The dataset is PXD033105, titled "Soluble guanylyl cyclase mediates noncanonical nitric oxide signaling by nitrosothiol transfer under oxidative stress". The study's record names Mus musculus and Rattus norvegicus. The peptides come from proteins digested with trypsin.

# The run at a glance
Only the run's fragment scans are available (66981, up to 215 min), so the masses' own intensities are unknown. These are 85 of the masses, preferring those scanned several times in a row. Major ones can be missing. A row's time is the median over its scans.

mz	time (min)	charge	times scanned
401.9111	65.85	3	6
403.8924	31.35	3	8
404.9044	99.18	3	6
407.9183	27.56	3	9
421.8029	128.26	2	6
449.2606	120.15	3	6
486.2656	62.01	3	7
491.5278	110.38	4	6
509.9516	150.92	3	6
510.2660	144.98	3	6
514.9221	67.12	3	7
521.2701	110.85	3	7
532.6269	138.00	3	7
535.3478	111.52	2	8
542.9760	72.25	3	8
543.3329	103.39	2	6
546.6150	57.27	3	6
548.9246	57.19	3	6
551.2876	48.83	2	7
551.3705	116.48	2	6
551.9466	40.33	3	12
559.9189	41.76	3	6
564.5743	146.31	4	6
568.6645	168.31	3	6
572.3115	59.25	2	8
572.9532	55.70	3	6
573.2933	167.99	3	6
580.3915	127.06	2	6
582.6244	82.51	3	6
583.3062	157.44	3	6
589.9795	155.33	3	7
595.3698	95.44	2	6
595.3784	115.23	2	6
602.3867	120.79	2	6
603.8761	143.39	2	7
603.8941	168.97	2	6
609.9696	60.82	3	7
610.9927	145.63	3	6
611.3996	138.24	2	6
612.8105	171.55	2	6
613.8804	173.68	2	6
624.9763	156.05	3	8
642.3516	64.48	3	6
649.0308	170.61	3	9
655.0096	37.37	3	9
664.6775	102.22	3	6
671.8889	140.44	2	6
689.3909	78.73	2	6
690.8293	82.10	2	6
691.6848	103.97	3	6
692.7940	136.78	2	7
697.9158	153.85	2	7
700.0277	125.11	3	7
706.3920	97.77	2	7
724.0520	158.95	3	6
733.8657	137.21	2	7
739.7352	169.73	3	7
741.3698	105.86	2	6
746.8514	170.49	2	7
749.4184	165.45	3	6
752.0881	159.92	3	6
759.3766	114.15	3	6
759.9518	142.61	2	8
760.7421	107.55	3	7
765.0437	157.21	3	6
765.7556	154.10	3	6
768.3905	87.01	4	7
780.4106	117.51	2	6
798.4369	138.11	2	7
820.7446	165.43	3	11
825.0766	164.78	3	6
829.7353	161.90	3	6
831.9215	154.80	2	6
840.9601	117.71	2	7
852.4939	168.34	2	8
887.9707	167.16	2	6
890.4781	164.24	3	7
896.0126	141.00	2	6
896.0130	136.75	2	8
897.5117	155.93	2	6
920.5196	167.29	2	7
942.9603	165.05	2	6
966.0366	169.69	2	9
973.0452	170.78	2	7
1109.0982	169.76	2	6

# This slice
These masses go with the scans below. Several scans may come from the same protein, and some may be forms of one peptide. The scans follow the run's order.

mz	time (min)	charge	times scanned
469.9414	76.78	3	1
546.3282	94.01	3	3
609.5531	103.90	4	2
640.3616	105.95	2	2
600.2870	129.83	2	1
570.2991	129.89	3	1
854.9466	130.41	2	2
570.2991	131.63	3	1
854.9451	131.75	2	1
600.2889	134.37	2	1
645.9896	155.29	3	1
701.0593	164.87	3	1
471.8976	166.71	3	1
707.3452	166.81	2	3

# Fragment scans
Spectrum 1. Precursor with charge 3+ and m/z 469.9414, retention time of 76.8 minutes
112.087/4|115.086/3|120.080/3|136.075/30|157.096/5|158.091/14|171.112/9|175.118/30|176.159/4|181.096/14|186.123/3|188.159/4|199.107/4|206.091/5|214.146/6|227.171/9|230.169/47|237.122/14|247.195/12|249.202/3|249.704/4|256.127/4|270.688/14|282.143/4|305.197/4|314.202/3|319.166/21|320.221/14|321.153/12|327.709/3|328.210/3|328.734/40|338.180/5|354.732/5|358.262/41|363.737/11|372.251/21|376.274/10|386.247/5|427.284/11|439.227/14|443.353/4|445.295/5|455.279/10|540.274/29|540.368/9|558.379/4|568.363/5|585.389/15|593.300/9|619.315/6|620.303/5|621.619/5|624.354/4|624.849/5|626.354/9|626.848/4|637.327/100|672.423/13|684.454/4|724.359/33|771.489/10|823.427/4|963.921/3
Ranking:
* (tmt)-KINVSPTTYR (95%)
Protein: Guanylate cyclase soluble subunit alpha-1 (Gucy1a1, P19686, Rattus norvegicus)
Peak assignments:
637.327,y5+
230.169,intact tag
358.262,b1+
724.359,y6+
175.118,y1+
136.075,Y immonium
540.274,y4+
319.166,y5++
585.389,b3+
158.091,y1-NH3+
439.227,y3+
181.096,internal PT-H2O
321.153,y2-NH3+
771.489,b5+
227.171,b2-H2O++
171.112,internal PT-CO
619.315,y5-H2O+
620.303,y5-NH3+
338.180,y2+
386.247,b5++
568.363,b3-NH3+
684.454,b4+
199.107,internal PT
823.427,y7+
443.353,a2+
112.087,R-NH3 immonium

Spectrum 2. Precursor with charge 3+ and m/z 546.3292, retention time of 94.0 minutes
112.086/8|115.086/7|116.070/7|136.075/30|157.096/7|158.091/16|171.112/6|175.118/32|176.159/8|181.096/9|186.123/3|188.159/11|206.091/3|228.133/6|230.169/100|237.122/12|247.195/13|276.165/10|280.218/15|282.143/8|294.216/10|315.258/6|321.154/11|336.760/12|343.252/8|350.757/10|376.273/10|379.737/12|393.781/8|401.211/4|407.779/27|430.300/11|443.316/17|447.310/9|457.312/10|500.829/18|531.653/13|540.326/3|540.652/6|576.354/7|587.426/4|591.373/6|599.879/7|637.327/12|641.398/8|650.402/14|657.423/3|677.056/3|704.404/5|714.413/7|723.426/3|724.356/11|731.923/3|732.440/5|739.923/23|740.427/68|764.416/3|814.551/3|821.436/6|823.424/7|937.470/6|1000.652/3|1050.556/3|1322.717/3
Against scan 1, the neutral mass is about 229.16 Da heavier. The peaks in common include scan 1's y1+, y5+, y6+ and y7+. Shifted by that mass, divided by the ion's charge: that scan's b1+ to 587.426, b3+ to 814.551, b5+ to 1000.652, b5++ to 500.829.
Ranking:
* (tmt)-K(tmt)INVSPTTYR (99%)
Protein: Guanylate cyclase soluble subunit alpha-1 (Gucy1a1, P19686, Rattus norvegicus)
Peak assignments:
230.169,intact tag
175.118,y1+
136.075,Y immonium
407.779,b3++
500.829,b5++
158.091,y1-NH3+
650.402,b8++
637.327,y5+
321.154,y2-NH3+
724.356,y6+
457.312,b4++
294.216,b1++
350.757,b2++
641.398,b8-H2O++
112.086,R-NH3 immonium
599.879,b7++
823.424,y7+
540.652,prec-NH3+++
937.470,y8+
587.426,b1+
814.551,b3+
1000.652,b5+
540.326,prec-H2O+++
723.426,b9-NH3++
1050.556,y9+

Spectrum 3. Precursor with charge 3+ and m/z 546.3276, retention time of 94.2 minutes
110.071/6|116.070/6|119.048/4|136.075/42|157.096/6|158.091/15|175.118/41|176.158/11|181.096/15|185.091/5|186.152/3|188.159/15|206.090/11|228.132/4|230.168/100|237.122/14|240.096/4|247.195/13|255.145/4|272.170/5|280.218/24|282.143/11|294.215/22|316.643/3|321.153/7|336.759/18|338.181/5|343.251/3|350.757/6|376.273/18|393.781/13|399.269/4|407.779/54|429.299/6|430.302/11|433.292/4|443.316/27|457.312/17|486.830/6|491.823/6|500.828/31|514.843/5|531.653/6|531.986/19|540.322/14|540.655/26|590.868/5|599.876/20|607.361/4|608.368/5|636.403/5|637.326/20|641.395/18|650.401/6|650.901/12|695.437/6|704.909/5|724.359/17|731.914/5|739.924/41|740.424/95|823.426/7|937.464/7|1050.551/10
Same precursor as scan 2 and at about the same time. Recurring here: that scan's b7++, b8++, y1+, y5+, y6+, y7+, y8+ and y9+.
Ranking:
* (tmt)-K(tmt)INVSPTTYR (99%)
Protein: Guanylate cyclase soluble subunit alpha-1 (Gucy1a1, P19686, Rattus norvegicus)
Peak assignments:
230.168,intact tag
407.779,b3++
136.075,Y immonium
175.118,y1+
500.828,b5++
540.655,prec-NH3+++
294.215,b1++
599.876,b7++
637.326,y5+
641.395,b8-H2O++
724.359,y6+
457.312,b4++
158.091,y1-NH3+
540.322,prec-H2O+++
1050.551,y9+
823.426,y7+
321.153,y2-NH3+
937.464,y8+
491.823,b5-H2O++
157.096,internal SP-CO
350.757,b2++
650.401,b8++
185.091,internal SP
338.181,y2+
590.868,b7-H2O++
399.269,b3-NH3++
228.132,internal IN

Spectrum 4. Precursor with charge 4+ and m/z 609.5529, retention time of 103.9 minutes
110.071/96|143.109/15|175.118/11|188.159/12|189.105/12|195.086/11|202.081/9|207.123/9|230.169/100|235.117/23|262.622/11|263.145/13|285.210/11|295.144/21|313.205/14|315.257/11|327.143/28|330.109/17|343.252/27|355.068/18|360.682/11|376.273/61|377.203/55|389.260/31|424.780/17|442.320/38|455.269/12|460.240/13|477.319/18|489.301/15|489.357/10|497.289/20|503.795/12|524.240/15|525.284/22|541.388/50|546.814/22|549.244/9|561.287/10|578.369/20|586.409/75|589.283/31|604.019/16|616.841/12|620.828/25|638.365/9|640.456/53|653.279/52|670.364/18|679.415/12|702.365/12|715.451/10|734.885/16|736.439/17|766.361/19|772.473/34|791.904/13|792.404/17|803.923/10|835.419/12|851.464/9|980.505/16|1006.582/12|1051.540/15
Ranking:
* (tmt)-MM(diox)ELSNEVM(ox)SPHGEPIK(tmt) (45%)
* (tmt)-M(diox)MELSNEVM(ox)SPHGEPIK(tmt) (40%)
Protein: Guanylate cyclase soluble subunit alpha-1 (Gucy1a1, P19686, Rattus norvegicus)
Peak assignments, assuming the first:
230.169,intact tag
110.071,H immonium
586.409,y3+
376.273,y1+
653.279,b3+
772.473,y5+
620.828,y9++
766.361,b4+
670.364,y10++
792.404,y12++ isotope
734.885,y11++
524.240,b2+
791.904,y12++
503.795,y7++
455.269,y6++
835.419,y13++
1006.582,y7+
489.357,y2+
715.451,y4+
638.365,y10-CH4SO++

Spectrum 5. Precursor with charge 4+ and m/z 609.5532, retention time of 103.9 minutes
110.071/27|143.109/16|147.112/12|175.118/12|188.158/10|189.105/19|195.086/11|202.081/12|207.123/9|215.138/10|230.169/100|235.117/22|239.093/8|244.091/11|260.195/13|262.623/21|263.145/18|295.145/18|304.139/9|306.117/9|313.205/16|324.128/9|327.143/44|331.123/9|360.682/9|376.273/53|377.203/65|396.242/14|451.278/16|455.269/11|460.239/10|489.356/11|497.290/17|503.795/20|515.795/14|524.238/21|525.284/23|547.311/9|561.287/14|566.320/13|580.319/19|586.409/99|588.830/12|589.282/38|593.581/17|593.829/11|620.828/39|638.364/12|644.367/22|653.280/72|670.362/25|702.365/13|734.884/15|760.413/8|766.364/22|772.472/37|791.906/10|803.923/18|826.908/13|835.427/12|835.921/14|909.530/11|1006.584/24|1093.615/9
Ranking:
* (tmt)-MM(diox)ELSNEVM(ox)SPHGEPIK(tmt) (45%)
* (tmt)-M(diox)MELSNEVM(ox)SPHGEPIK(tmt) (45%)
Protein: Guanylate cyclase soluble subunit alpha-1 (Gucy1a1, P19686, Rattus norvegicus)
Peak assignments, assuming the first:
230.169,intact tag
586.409,y3+
653.280,b3+
376.273,y1+
620.828,y9++
772.472,y5+
110.071,H immonium
670.362,y10++
1006.584,y7+
235.117,internal PH
766.364,b4+
524.238,b2+
503.795,y7++
734.884,y11++
835.921,y13++ isotope
826.908,y13-NH3++
638.364,y10-CH4SO++
835.427,y13++
588.830,y9-CH4SO++
202.081,internal SN
195.086,internal HG
489.356,y2+
455.269,y6++
909.530,y6+
244.091,internal NE
791.906,y12++
306.117,internal HGE-H2O
547.311,y8++
1093.615,y8+
331.123,internal SNE
324.128,internal HGE
207.123,internal PH-CO

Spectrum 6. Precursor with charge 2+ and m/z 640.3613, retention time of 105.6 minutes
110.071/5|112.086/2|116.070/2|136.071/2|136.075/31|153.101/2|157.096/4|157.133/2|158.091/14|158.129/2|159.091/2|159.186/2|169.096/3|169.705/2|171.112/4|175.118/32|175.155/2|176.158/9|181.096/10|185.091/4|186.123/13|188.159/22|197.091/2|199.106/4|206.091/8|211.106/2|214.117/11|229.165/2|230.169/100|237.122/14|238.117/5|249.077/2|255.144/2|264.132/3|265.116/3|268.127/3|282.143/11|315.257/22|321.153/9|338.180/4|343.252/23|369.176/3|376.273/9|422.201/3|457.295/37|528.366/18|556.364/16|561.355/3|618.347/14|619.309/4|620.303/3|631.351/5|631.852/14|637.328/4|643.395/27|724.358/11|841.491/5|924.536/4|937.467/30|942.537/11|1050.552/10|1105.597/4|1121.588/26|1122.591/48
Compared with scan 1, this peptide measures about 128.09 Da lighter. Shared peaks include that scan's y1+, y2+, y5+ and y6+. Moved by the same mass: that scan's b3+ to 457.295 (b2+ here), b4+ to 556.364 (b3+ here), b5+ to 643.395 (b4+ here).
Ranking:
* (tmt)-INVSPTTYR (99%)
Protein: Guanylate cyclase soluble subunit alpha-1 (Gucy1a1, P19686, Rattus norvegicus)
Peak assignments:
230.169,intact tag
457.295,b2+
175.118,y1+
136.075,Y immonium
937.467,y8+
643.395,b4+
343.252,b1+
315.257,a1+
528.366,a3+
556.364,b3+
237.122,internal TY-CO
631.852,prec-NH3++
158.091,y1-NH3+
186.123,internal NV-CO
724.358,y6+
942.537,b7+
214.117,internal NV
181.096,internal PT-H2O
321.153,y2-NH3+
631.351,prec-H2O++
841.491,b6+
637.328,y5+
924.536,b7-H2O+
338.180,y2+
171.112,internal PT-CO
185.091,internal SP
199.106,internal PT
157.096,internal SP-CO
1105.597,b8+
620.303,y5-NH3+
422.201,y3-NH3+
265.116,internal TY
112.086,R-NH3 immonium

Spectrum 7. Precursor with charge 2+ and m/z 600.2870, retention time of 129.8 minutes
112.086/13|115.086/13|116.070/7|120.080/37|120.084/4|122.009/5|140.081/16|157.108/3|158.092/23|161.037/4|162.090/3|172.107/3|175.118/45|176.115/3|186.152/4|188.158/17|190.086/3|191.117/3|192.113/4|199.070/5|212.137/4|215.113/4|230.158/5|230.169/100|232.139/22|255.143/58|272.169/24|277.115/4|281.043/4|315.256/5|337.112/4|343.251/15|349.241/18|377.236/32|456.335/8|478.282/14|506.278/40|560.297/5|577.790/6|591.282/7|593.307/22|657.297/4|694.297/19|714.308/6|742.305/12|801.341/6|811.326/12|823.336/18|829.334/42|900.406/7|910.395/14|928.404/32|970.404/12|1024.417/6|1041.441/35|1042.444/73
Ranking:
* (tmt)-FESC(mmts)SVPR (99%)
Protein: Guanylate cyclase soluble subunit alpha-1 (Gucy1a1, P19686, Rattus norvegicus)
Peak assignments:
230.169,intact tag
255.143,y2-NH3+
175.118,y1+
829.334,b5+
506.278,b2+
120.080,F immonium
377.236,b1+
928.404,b6+
272.169,y2+
158.092,y1-NH3+
593.307,b3+
694.297,y6+
823.336,y7+
349.241,a1+
478.282,a2+
910.395,b6-H2O+
112.086,R-NH3 immonium
811.326,b5-H2O+
742.305,b4+
900.406,a6+
591.282,prec-H2O++
801.341,a5+
714.308,a4+
157.108,y1-H2O+

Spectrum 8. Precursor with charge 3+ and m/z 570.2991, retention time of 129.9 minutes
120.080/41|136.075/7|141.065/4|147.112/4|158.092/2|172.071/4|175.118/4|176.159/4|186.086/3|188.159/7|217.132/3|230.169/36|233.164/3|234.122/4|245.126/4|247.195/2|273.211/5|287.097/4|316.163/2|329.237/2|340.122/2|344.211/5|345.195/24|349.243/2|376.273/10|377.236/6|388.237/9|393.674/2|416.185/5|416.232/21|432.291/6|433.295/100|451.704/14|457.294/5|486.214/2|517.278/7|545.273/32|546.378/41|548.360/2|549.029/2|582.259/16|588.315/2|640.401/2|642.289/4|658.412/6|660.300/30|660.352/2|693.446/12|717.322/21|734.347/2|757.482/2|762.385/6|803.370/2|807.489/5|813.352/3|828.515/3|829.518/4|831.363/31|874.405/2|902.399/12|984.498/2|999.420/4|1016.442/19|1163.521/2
Ranking:
* (tmt)-DAEDGNANFLGK(tmt) (99%)
Protein: Guanylate cyclase soluble subunit alpha-1 (Gucy1a1, P19686, Rattus norvegicus)
Peak assignments:
433.295,y2+
546.378,y3+
120.080,F immonium
230.169,intact tag
545.273,b3+
831.363,b6+
660.300,b4+
345.195,b1+
717.322,b5+
416.232,b2+
1016.442,b8+
902.399,b7+
693.446,y4+
376.273,y1+
388.237,a2+
517.278,a3+
807.489,y5+
172.071,internal GN
642.289,b4-H2O+
287.097,internal DGN
999.420,b8-NH3+
813.352,b6-H2O+
186.086,internal NA
158.092,internal NA-CO
874.405,a7+
803.370,a6+

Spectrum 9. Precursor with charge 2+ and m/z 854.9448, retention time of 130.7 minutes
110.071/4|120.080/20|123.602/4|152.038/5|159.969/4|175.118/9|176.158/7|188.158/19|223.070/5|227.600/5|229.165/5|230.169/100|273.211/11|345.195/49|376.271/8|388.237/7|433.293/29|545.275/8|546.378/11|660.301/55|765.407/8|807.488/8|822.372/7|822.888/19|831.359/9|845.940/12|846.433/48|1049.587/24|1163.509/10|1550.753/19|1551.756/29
The same neutral mass as scan 8, in a different charge state. Recurring here: scan 8's b1+, b3+, b4+, b6+, y1+, y2+, y3+ and y5+.
Ranking:
* (tmt)-DAEDGNANFLGK(tmt) (99%)
Protein: Guanylate cyclase soluble subunit alpha-1 (Gucy1a1, P19686, Rattus norvegicus)
Peak assignments:
230.169,intact tag
660.301,b4+
345.195,b1+
846.433,prec-NH3++
433.293,y2+
1049.587,y8+
120.080,F immonium
845.940,prec-H2O++
546.378,y3+
1163.509,b9+
831.359,b6+
545.275,b3+
807.488,y5+
376.271,y1+
388.237,a2+

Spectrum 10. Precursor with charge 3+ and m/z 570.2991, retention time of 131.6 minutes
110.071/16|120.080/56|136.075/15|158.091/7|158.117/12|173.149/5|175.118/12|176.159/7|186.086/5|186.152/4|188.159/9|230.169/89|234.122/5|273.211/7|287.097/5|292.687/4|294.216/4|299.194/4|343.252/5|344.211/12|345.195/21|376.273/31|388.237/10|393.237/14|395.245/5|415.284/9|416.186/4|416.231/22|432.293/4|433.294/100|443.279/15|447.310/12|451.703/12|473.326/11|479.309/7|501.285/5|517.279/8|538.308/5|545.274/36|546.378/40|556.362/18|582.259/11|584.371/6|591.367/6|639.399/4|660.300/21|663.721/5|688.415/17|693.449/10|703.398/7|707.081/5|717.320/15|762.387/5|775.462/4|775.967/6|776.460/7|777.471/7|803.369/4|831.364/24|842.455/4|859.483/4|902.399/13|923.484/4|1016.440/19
Same precursor as scan 8, but 2 min later. Shared peaks include that scan's b5+, b6+, b7+, b8+, y1+, y2+, y3+ and y4+.
Ranking:
* (tmt)-DAEDGNANFLGK(tmt) (99%)
Protein: Guanylate cyclase soluble subunit alpha-1 (Gucy1a1, P19686, Rattus norvegicus)
Peak assignments:
433.294,y2+
230.169,intact tag
120.080,F immonium
546.378,y3+
545.274,b3+
376.273,y1+
831.364,b6+
416.231,b2+
660.300,b4+
345.195,b1+
1016.440,b8+
717.320,b5+
902.399,b7+
388.237,a2+
693.449,y4+
415.284,y2-H2O+
517.279,a3+
158.091,internal NA-CO
287.097,internal DGN
186.086,internal NA
803.369,a6+
Probably co-isolated: (tmt)-NVLM(ox)YGPPGTGK(tmt) (3+), giving b2+ 443.279, b3+ 556.362, y4+ 591.367, y5+ 688.415, b4+ 703.398, b6+ 923.484

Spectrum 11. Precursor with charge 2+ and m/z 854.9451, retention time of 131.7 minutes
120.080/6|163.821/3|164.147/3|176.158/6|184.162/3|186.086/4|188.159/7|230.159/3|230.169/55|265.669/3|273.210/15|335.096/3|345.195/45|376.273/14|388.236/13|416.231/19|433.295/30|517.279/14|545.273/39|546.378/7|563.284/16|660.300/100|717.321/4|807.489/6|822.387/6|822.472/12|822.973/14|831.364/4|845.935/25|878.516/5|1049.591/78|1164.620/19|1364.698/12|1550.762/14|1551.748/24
The same neutral mass as scan 8, in a different charge state, but 2 min later. Shared peaks include scan 8's b3+, b4+, b5+, b6+, y1+, y2+, y3+ and y5+.
Ranking:
* (tmt)-DAEDGNANFLGK(tmt) (99%)
Protein: Guanylate cyclase soluble subunit alpha-1 (Gucy1a1, P19686, Rattus norvegicus)
Peak assignments:
660.300,b4+
1049.591,y8+
230.169,intact tag
345.195,b1+
545.273,b3+
433.295,y2+
845.935,prec-H2O++
1164.620,y9+
416.231,b2+
517.279,a3+
376.273,y1+
388.236,a2+
1364.698,y11+
546.378,y3+
120.080,F immonium
807.489,y5+
717.321,b5+
831.364,b6+
186.086,internal NA

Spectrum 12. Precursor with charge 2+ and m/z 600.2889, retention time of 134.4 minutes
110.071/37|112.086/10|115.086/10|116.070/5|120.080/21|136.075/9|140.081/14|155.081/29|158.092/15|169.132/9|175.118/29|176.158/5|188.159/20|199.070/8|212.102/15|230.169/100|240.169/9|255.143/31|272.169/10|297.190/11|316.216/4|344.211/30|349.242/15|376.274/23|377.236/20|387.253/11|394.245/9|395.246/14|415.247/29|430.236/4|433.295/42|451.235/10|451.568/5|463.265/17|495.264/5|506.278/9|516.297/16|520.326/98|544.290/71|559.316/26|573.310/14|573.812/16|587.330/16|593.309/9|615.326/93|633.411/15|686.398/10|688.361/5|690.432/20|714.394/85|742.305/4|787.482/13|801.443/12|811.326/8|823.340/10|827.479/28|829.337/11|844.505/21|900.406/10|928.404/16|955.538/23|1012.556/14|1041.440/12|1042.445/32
The same precursor as scan 7, but 5 min later. The peaks in common include that scan's b2+, b3+, b4+, b5+, b6+, y1+, y2+ and y7+.
Ranking:
* (tmt)-FESC(mmts)SVPR (99%)
Protein: Guanylate cyclase soluble subunit alpha-1 (Gucy1a1, P19686, Rattus norvegicus)
Peak assignments:
230.169,intact tag
255.143,y2-NH3+
175.118,y1+
120.080,F immonium
377.236,b1+
928.404,b6+
349.242,a1+
158.092,y1-NH3+
829.337,b5+
823.340,y7+
900.406,a6+
112.086,R-NH3 immonium
272.169,y2+
593.309,b3+
506.278,b2+
811.326,b5-H2O+
742.305,b4+

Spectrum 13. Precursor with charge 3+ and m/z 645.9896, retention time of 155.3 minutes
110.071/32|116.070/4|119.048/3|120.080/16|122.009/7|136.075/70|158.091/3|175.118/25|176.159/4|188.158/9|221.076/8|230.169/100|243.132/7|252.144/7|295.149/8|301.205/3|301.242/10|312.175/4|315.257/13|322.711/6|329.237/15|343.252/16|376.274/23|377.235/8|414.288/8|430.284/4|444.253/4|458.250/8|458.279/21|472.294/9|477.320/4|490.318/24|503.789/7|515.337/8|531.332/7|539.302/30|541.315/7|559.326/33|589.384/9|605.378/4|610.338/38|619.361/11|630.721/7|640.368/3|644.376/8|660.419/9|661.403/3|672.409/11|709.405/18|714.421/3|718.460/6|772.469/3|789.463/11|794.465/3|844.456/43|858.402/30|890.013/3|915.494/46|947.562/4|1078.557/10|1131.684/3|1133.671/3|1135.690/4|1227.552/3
Ranking:
* (tmt)-VETIGDAYC(mmts)VAGGLHR (99%)
Protein: Guanylate cyclase soluble subunit alpha-1 (Gucy1a1, P19686, Rattus norvegicus)
Peak assignments:
230.169,intact tag
136.075,Y immonium
915.494,b7+
844.456,b6+
610.338,y6+
559.326,b3+
110.071,H immonium
858.402,y8+
539.302,y5+
175.118,y1+
458.279,b2+
709.405,y7+
329.237,b1+
672.409,b4+
301.242,a1+
1078.557,b8+
295.149,y2-NH3+
531.332,a3+
541.315,b3-H2O+
430.284,a2+
312.175,y2+
158.091,y1-NH3+
1227.552,b9+

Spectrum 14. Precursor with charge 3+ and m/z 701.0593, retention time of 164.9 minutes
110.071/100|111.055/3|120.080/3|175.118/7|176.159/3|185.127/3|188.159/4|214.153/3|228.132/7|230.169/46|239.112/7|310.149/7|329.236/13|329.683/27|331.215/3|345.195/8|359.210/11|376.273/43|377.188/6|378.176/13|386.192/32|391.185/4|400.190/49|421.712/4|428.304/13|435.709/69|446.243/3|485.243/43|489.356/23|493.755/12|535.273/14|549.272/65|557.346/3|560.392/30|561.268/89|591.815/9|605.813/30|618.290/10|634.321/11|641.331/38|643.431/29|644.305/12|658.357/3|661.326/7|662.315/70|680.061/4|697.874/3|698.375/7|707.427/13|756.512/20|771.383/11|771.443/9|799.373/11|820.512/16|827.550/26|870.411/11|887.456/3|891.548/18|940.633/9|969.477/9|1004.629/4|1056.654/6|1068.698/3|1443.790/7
Ranking:
* (tmt)-ESDTHAVQIALM(ox)ALK(tmt) (99%)
Protein: Guanylate cyclase soluble subunit alpha-1 (Gucy1a1, P19686, Rattus norvegicus)
Peak assignments:
110.071,H immonium
561.268,b3+
662.315,b4+
435.709,b6++
549.272,b8++
400.190,b5++
230.169,intact tag
485.243,b7++
376.273,y1+
641.331,b10++
605.813,b9++
560.392,y3+
643.431,y4-CH4SO+
827.550,y6-CH4SO+
489.356,y2+
756.512,y5-CH4SO+
891.548,y6+
820.512,y5+
707.427,y4+
644.305,b4-H2O+
870.411,b6+
359.210,b1+
771.383,b12++
634.321,a4+
799.373,b5+
940.633,y7-CH4SO+
969.477,b7+
239.112,internal TH
228.132,internal VQ
310.149,internal THA
1004.629,y7+
391.185,b5-H2O++
697.874,b11++
185.127,internal IA
1068.698,y8-CH4SO+
331.215,a1+
446.243,b2+

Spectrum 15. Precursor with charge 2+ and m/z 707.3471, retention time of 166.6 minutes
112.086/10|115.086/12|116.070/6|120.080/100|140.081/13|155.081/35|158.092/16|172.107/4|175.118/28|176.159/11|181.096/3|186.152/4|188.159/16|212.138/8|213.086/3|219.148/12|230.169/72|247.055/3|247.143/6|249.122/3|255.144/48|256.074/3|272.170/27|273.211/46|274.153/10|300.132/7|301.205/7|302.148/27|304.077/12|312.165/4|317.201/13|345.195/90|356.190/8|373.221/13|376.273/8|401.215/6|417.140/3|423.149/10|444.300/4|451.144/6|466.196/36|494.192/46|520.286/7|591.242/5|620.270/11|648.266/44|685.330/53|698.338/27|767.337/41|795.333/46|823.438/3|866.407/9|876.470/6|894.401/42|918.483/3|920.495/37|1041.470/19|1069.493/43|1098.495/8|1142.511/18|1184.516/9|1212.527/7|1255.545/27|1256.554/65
Ranking:
* (tmt)-DC(mmts)PGFVFTPR (90%)
Protein: Guanylate cyclase soluble subunit alpha-1 (Gucy1a1, P19686, Rattus norvegicus)
Peak assignments:
120.080,F immonium
345.195,b1+
230.169,intact tag
255.144,y2-NH3+
795.333,b5+
494.192,b2+
648.266,b4+
1069.493,y9+
894.401,b6+
767.337,a5+
920.495,y8+
466.196,a2+
155.081,internal PG
175.118,y1+
698.338,prec-H2O++
302.148,internal PGF
272.170,y2+
1041.470,b7+
1142.511,b8+
158.092,y1-NH3+
373.221,y3+
317.201,a1+
304.077,internal C(mmts)PG
219.148,internal FV-CO
620.270,a4+
112.086,R-NH3 immonium
866.407,a6+
356.190,y3-NH3+
520.286,y4+
247.143,internal FV
401.215,internal PGFV
451.144,internal C(mmts)PGF
591.242,b3+
247.055,internal C(mmts)P
249.122,internal FT
823.438,y7+

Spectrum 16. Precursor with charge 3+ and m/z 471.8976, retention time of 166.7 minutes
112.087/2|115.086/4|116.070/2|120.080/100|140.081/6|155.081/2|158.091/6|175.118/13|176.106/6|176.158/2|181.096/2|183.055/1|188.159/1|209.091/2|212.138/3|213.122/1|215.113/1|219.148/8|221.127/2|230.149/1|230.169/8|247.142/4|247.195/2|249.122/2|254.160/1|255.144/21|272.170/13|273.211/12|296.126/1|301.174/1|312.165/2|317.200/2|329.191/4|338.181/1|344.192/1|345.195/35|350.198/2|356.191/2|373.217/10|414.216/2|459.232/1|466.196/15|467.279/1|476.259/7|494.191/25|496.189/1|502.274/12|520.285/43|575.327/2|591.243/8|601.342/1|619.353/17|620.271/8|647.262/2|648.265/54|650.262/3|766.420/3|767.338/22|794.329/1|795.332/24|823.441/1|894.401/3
Same neutral mass as scan 15, in a different charge state and at about the same time. Shared peaks include that scan's b4+, b5+, b6+, y1+, y2+, y3+, y4+ and y7+.
Ranking:
* (tmt)-DC(mmts)PGFVFTPR (99%)
Protein: Guanylate cyclase soluble subunit alpha-1 (Gucy1a1, P19686, Rattus norvegicus)
Peak assignments:
120.080,F immonium
648.265,b4+
520.285,y4+
345.195,b1+
494.191,b2+
795.332,b5+
767.338,a5+
255.144,y2-NH3+
619.353,y5+
466.196,a2+
272.170,y2+
175.118,y1+
502.274,y4-H2O+
373.217,y3+
219.148,internal FV-CO
620.271,a4+
591.243,b3+
230.169,intact tag
158.091,y1-NH3+
247.142,internal FV
766.420,y6+
894.401,b6+
221.127,internal FT-CO
112.087,R-NH3 immonium
249.122,internal FT
356.191,y3-NH3+
317.200,a1+
155.081,internal PG
301.174,y5-H2O++
823.441,y7+
601.342,y5-H2O+
254.160,y2-H2O+

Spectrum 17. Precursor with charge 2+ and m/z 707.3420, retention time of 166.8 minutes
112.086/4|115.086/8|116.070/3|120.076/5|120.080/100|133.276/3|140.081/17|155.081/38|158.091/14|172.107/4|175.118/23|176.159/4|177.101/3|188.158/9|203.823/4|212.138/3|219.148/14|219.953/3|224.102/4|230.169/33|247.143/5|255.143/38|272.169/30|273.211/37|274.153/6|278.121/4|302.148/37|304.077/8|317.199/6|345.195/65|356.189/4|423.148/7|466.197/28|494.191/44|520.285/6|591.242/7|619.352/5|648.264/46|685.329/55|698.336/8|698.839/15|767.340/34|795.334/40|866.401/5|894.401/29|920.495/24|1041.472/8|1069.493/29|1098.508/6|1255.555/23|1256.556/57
The same neutral mass as scan 16, in a different charge state and at about the same time. The peaks in common include scan 16's b3+, b4+, b5+, b6+, y1+, y2+, y4+ and y5+.
Ranking:
* (tmt)-DC(mmts)PGFVFTPR (99%)
Protein: Guanylate cyclase soluble subunit alpha-1 (Gucy1a1, P19686, Rattus norvegicus)
Peak assignments:
120.080,F immonium
345.195,b1+
648.264,b4+
494.191,b2+
795.334,b5+
155.081,internal PG
255.143,y2-NH3+
302.148,internal PGF
767.340,a5+
230.169,intact tag
272.169,y2+
1069.493,y9+
894.401,b6+
466.197,a2+
920.495,y8+
175.118,y1+
158.091,y1-NH3+
219.148,internal FV-CO
1041.472,b7+
304.077,internal C(mmts)PG
698.336,prec-H2O++
591.242,b3+
317.199,a1+
520.285,y4+
619.352,y5+
866.401,a6+
247.143,internal FV
356.189,y3-NH3+
112.086,R-NH3 immonium

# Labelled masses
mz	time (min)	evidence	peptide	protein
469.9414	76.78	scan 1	(tmt)-KINVSPTTYR	Gucy1a1
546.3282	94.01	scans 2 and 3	(tmt)-K(tmt)INVSPTTYR	Gucy1a1
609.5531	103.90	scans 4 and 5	(tmt)-MM(diox)ELSNEVM(ox)SPHGEPIK(tmt) (site uncertain)	Gucy1a1
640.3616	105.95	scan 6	(tmt)-INVSPTTYR	Gucy1a1
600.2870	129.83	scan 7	(tmt)-FESC(mmts)SVPR	Gucy1a1
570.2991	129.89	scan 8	(tmt)-DAEDGNANFLGK(tmt)	Gucy1a1
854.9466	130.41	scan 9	(tmt)-DAEDGNANFLGK(tmt)	Gucy1a1
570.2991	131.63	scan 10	(tmt)-DAEDGNANFLGK(tmt)	Gucy1a1
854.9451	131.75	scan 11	(tmt)-DAEDGNANFLGK(tmt)	Gucy1a1
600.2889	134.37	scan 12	(tmt)-FESC(mmts)SVPR	Gucy1a1
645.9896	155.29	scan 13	(tmt)-VETIGDAYC(mmts)VAGGLHR	Gucy1a1
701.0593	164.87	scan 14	(tmt)-ESDTHAVQIALM(ox)ALK(tmt)	Gucy1a1
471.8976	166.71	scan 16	(tmt)-DC(mmts)PGFVFTPR	Gucy1a1
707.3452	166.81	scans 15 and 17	(tmt)-DC(mmts)PGFVFTPR	Gucy1a1

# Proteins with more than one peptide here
- Scans 1, 2, 3, 4, 5, 6, 7, 8, 9, 10, 11, 12, 13, 14, 15, 16 and 17: 8 peptides of Guanylate cyclase soluble subunit alpha-1 (Gucy1a1, P19686, Rattus norvegicus). These scans cover residues 524-571, 606-623, 627-636 and 674-685 of its 690 residues.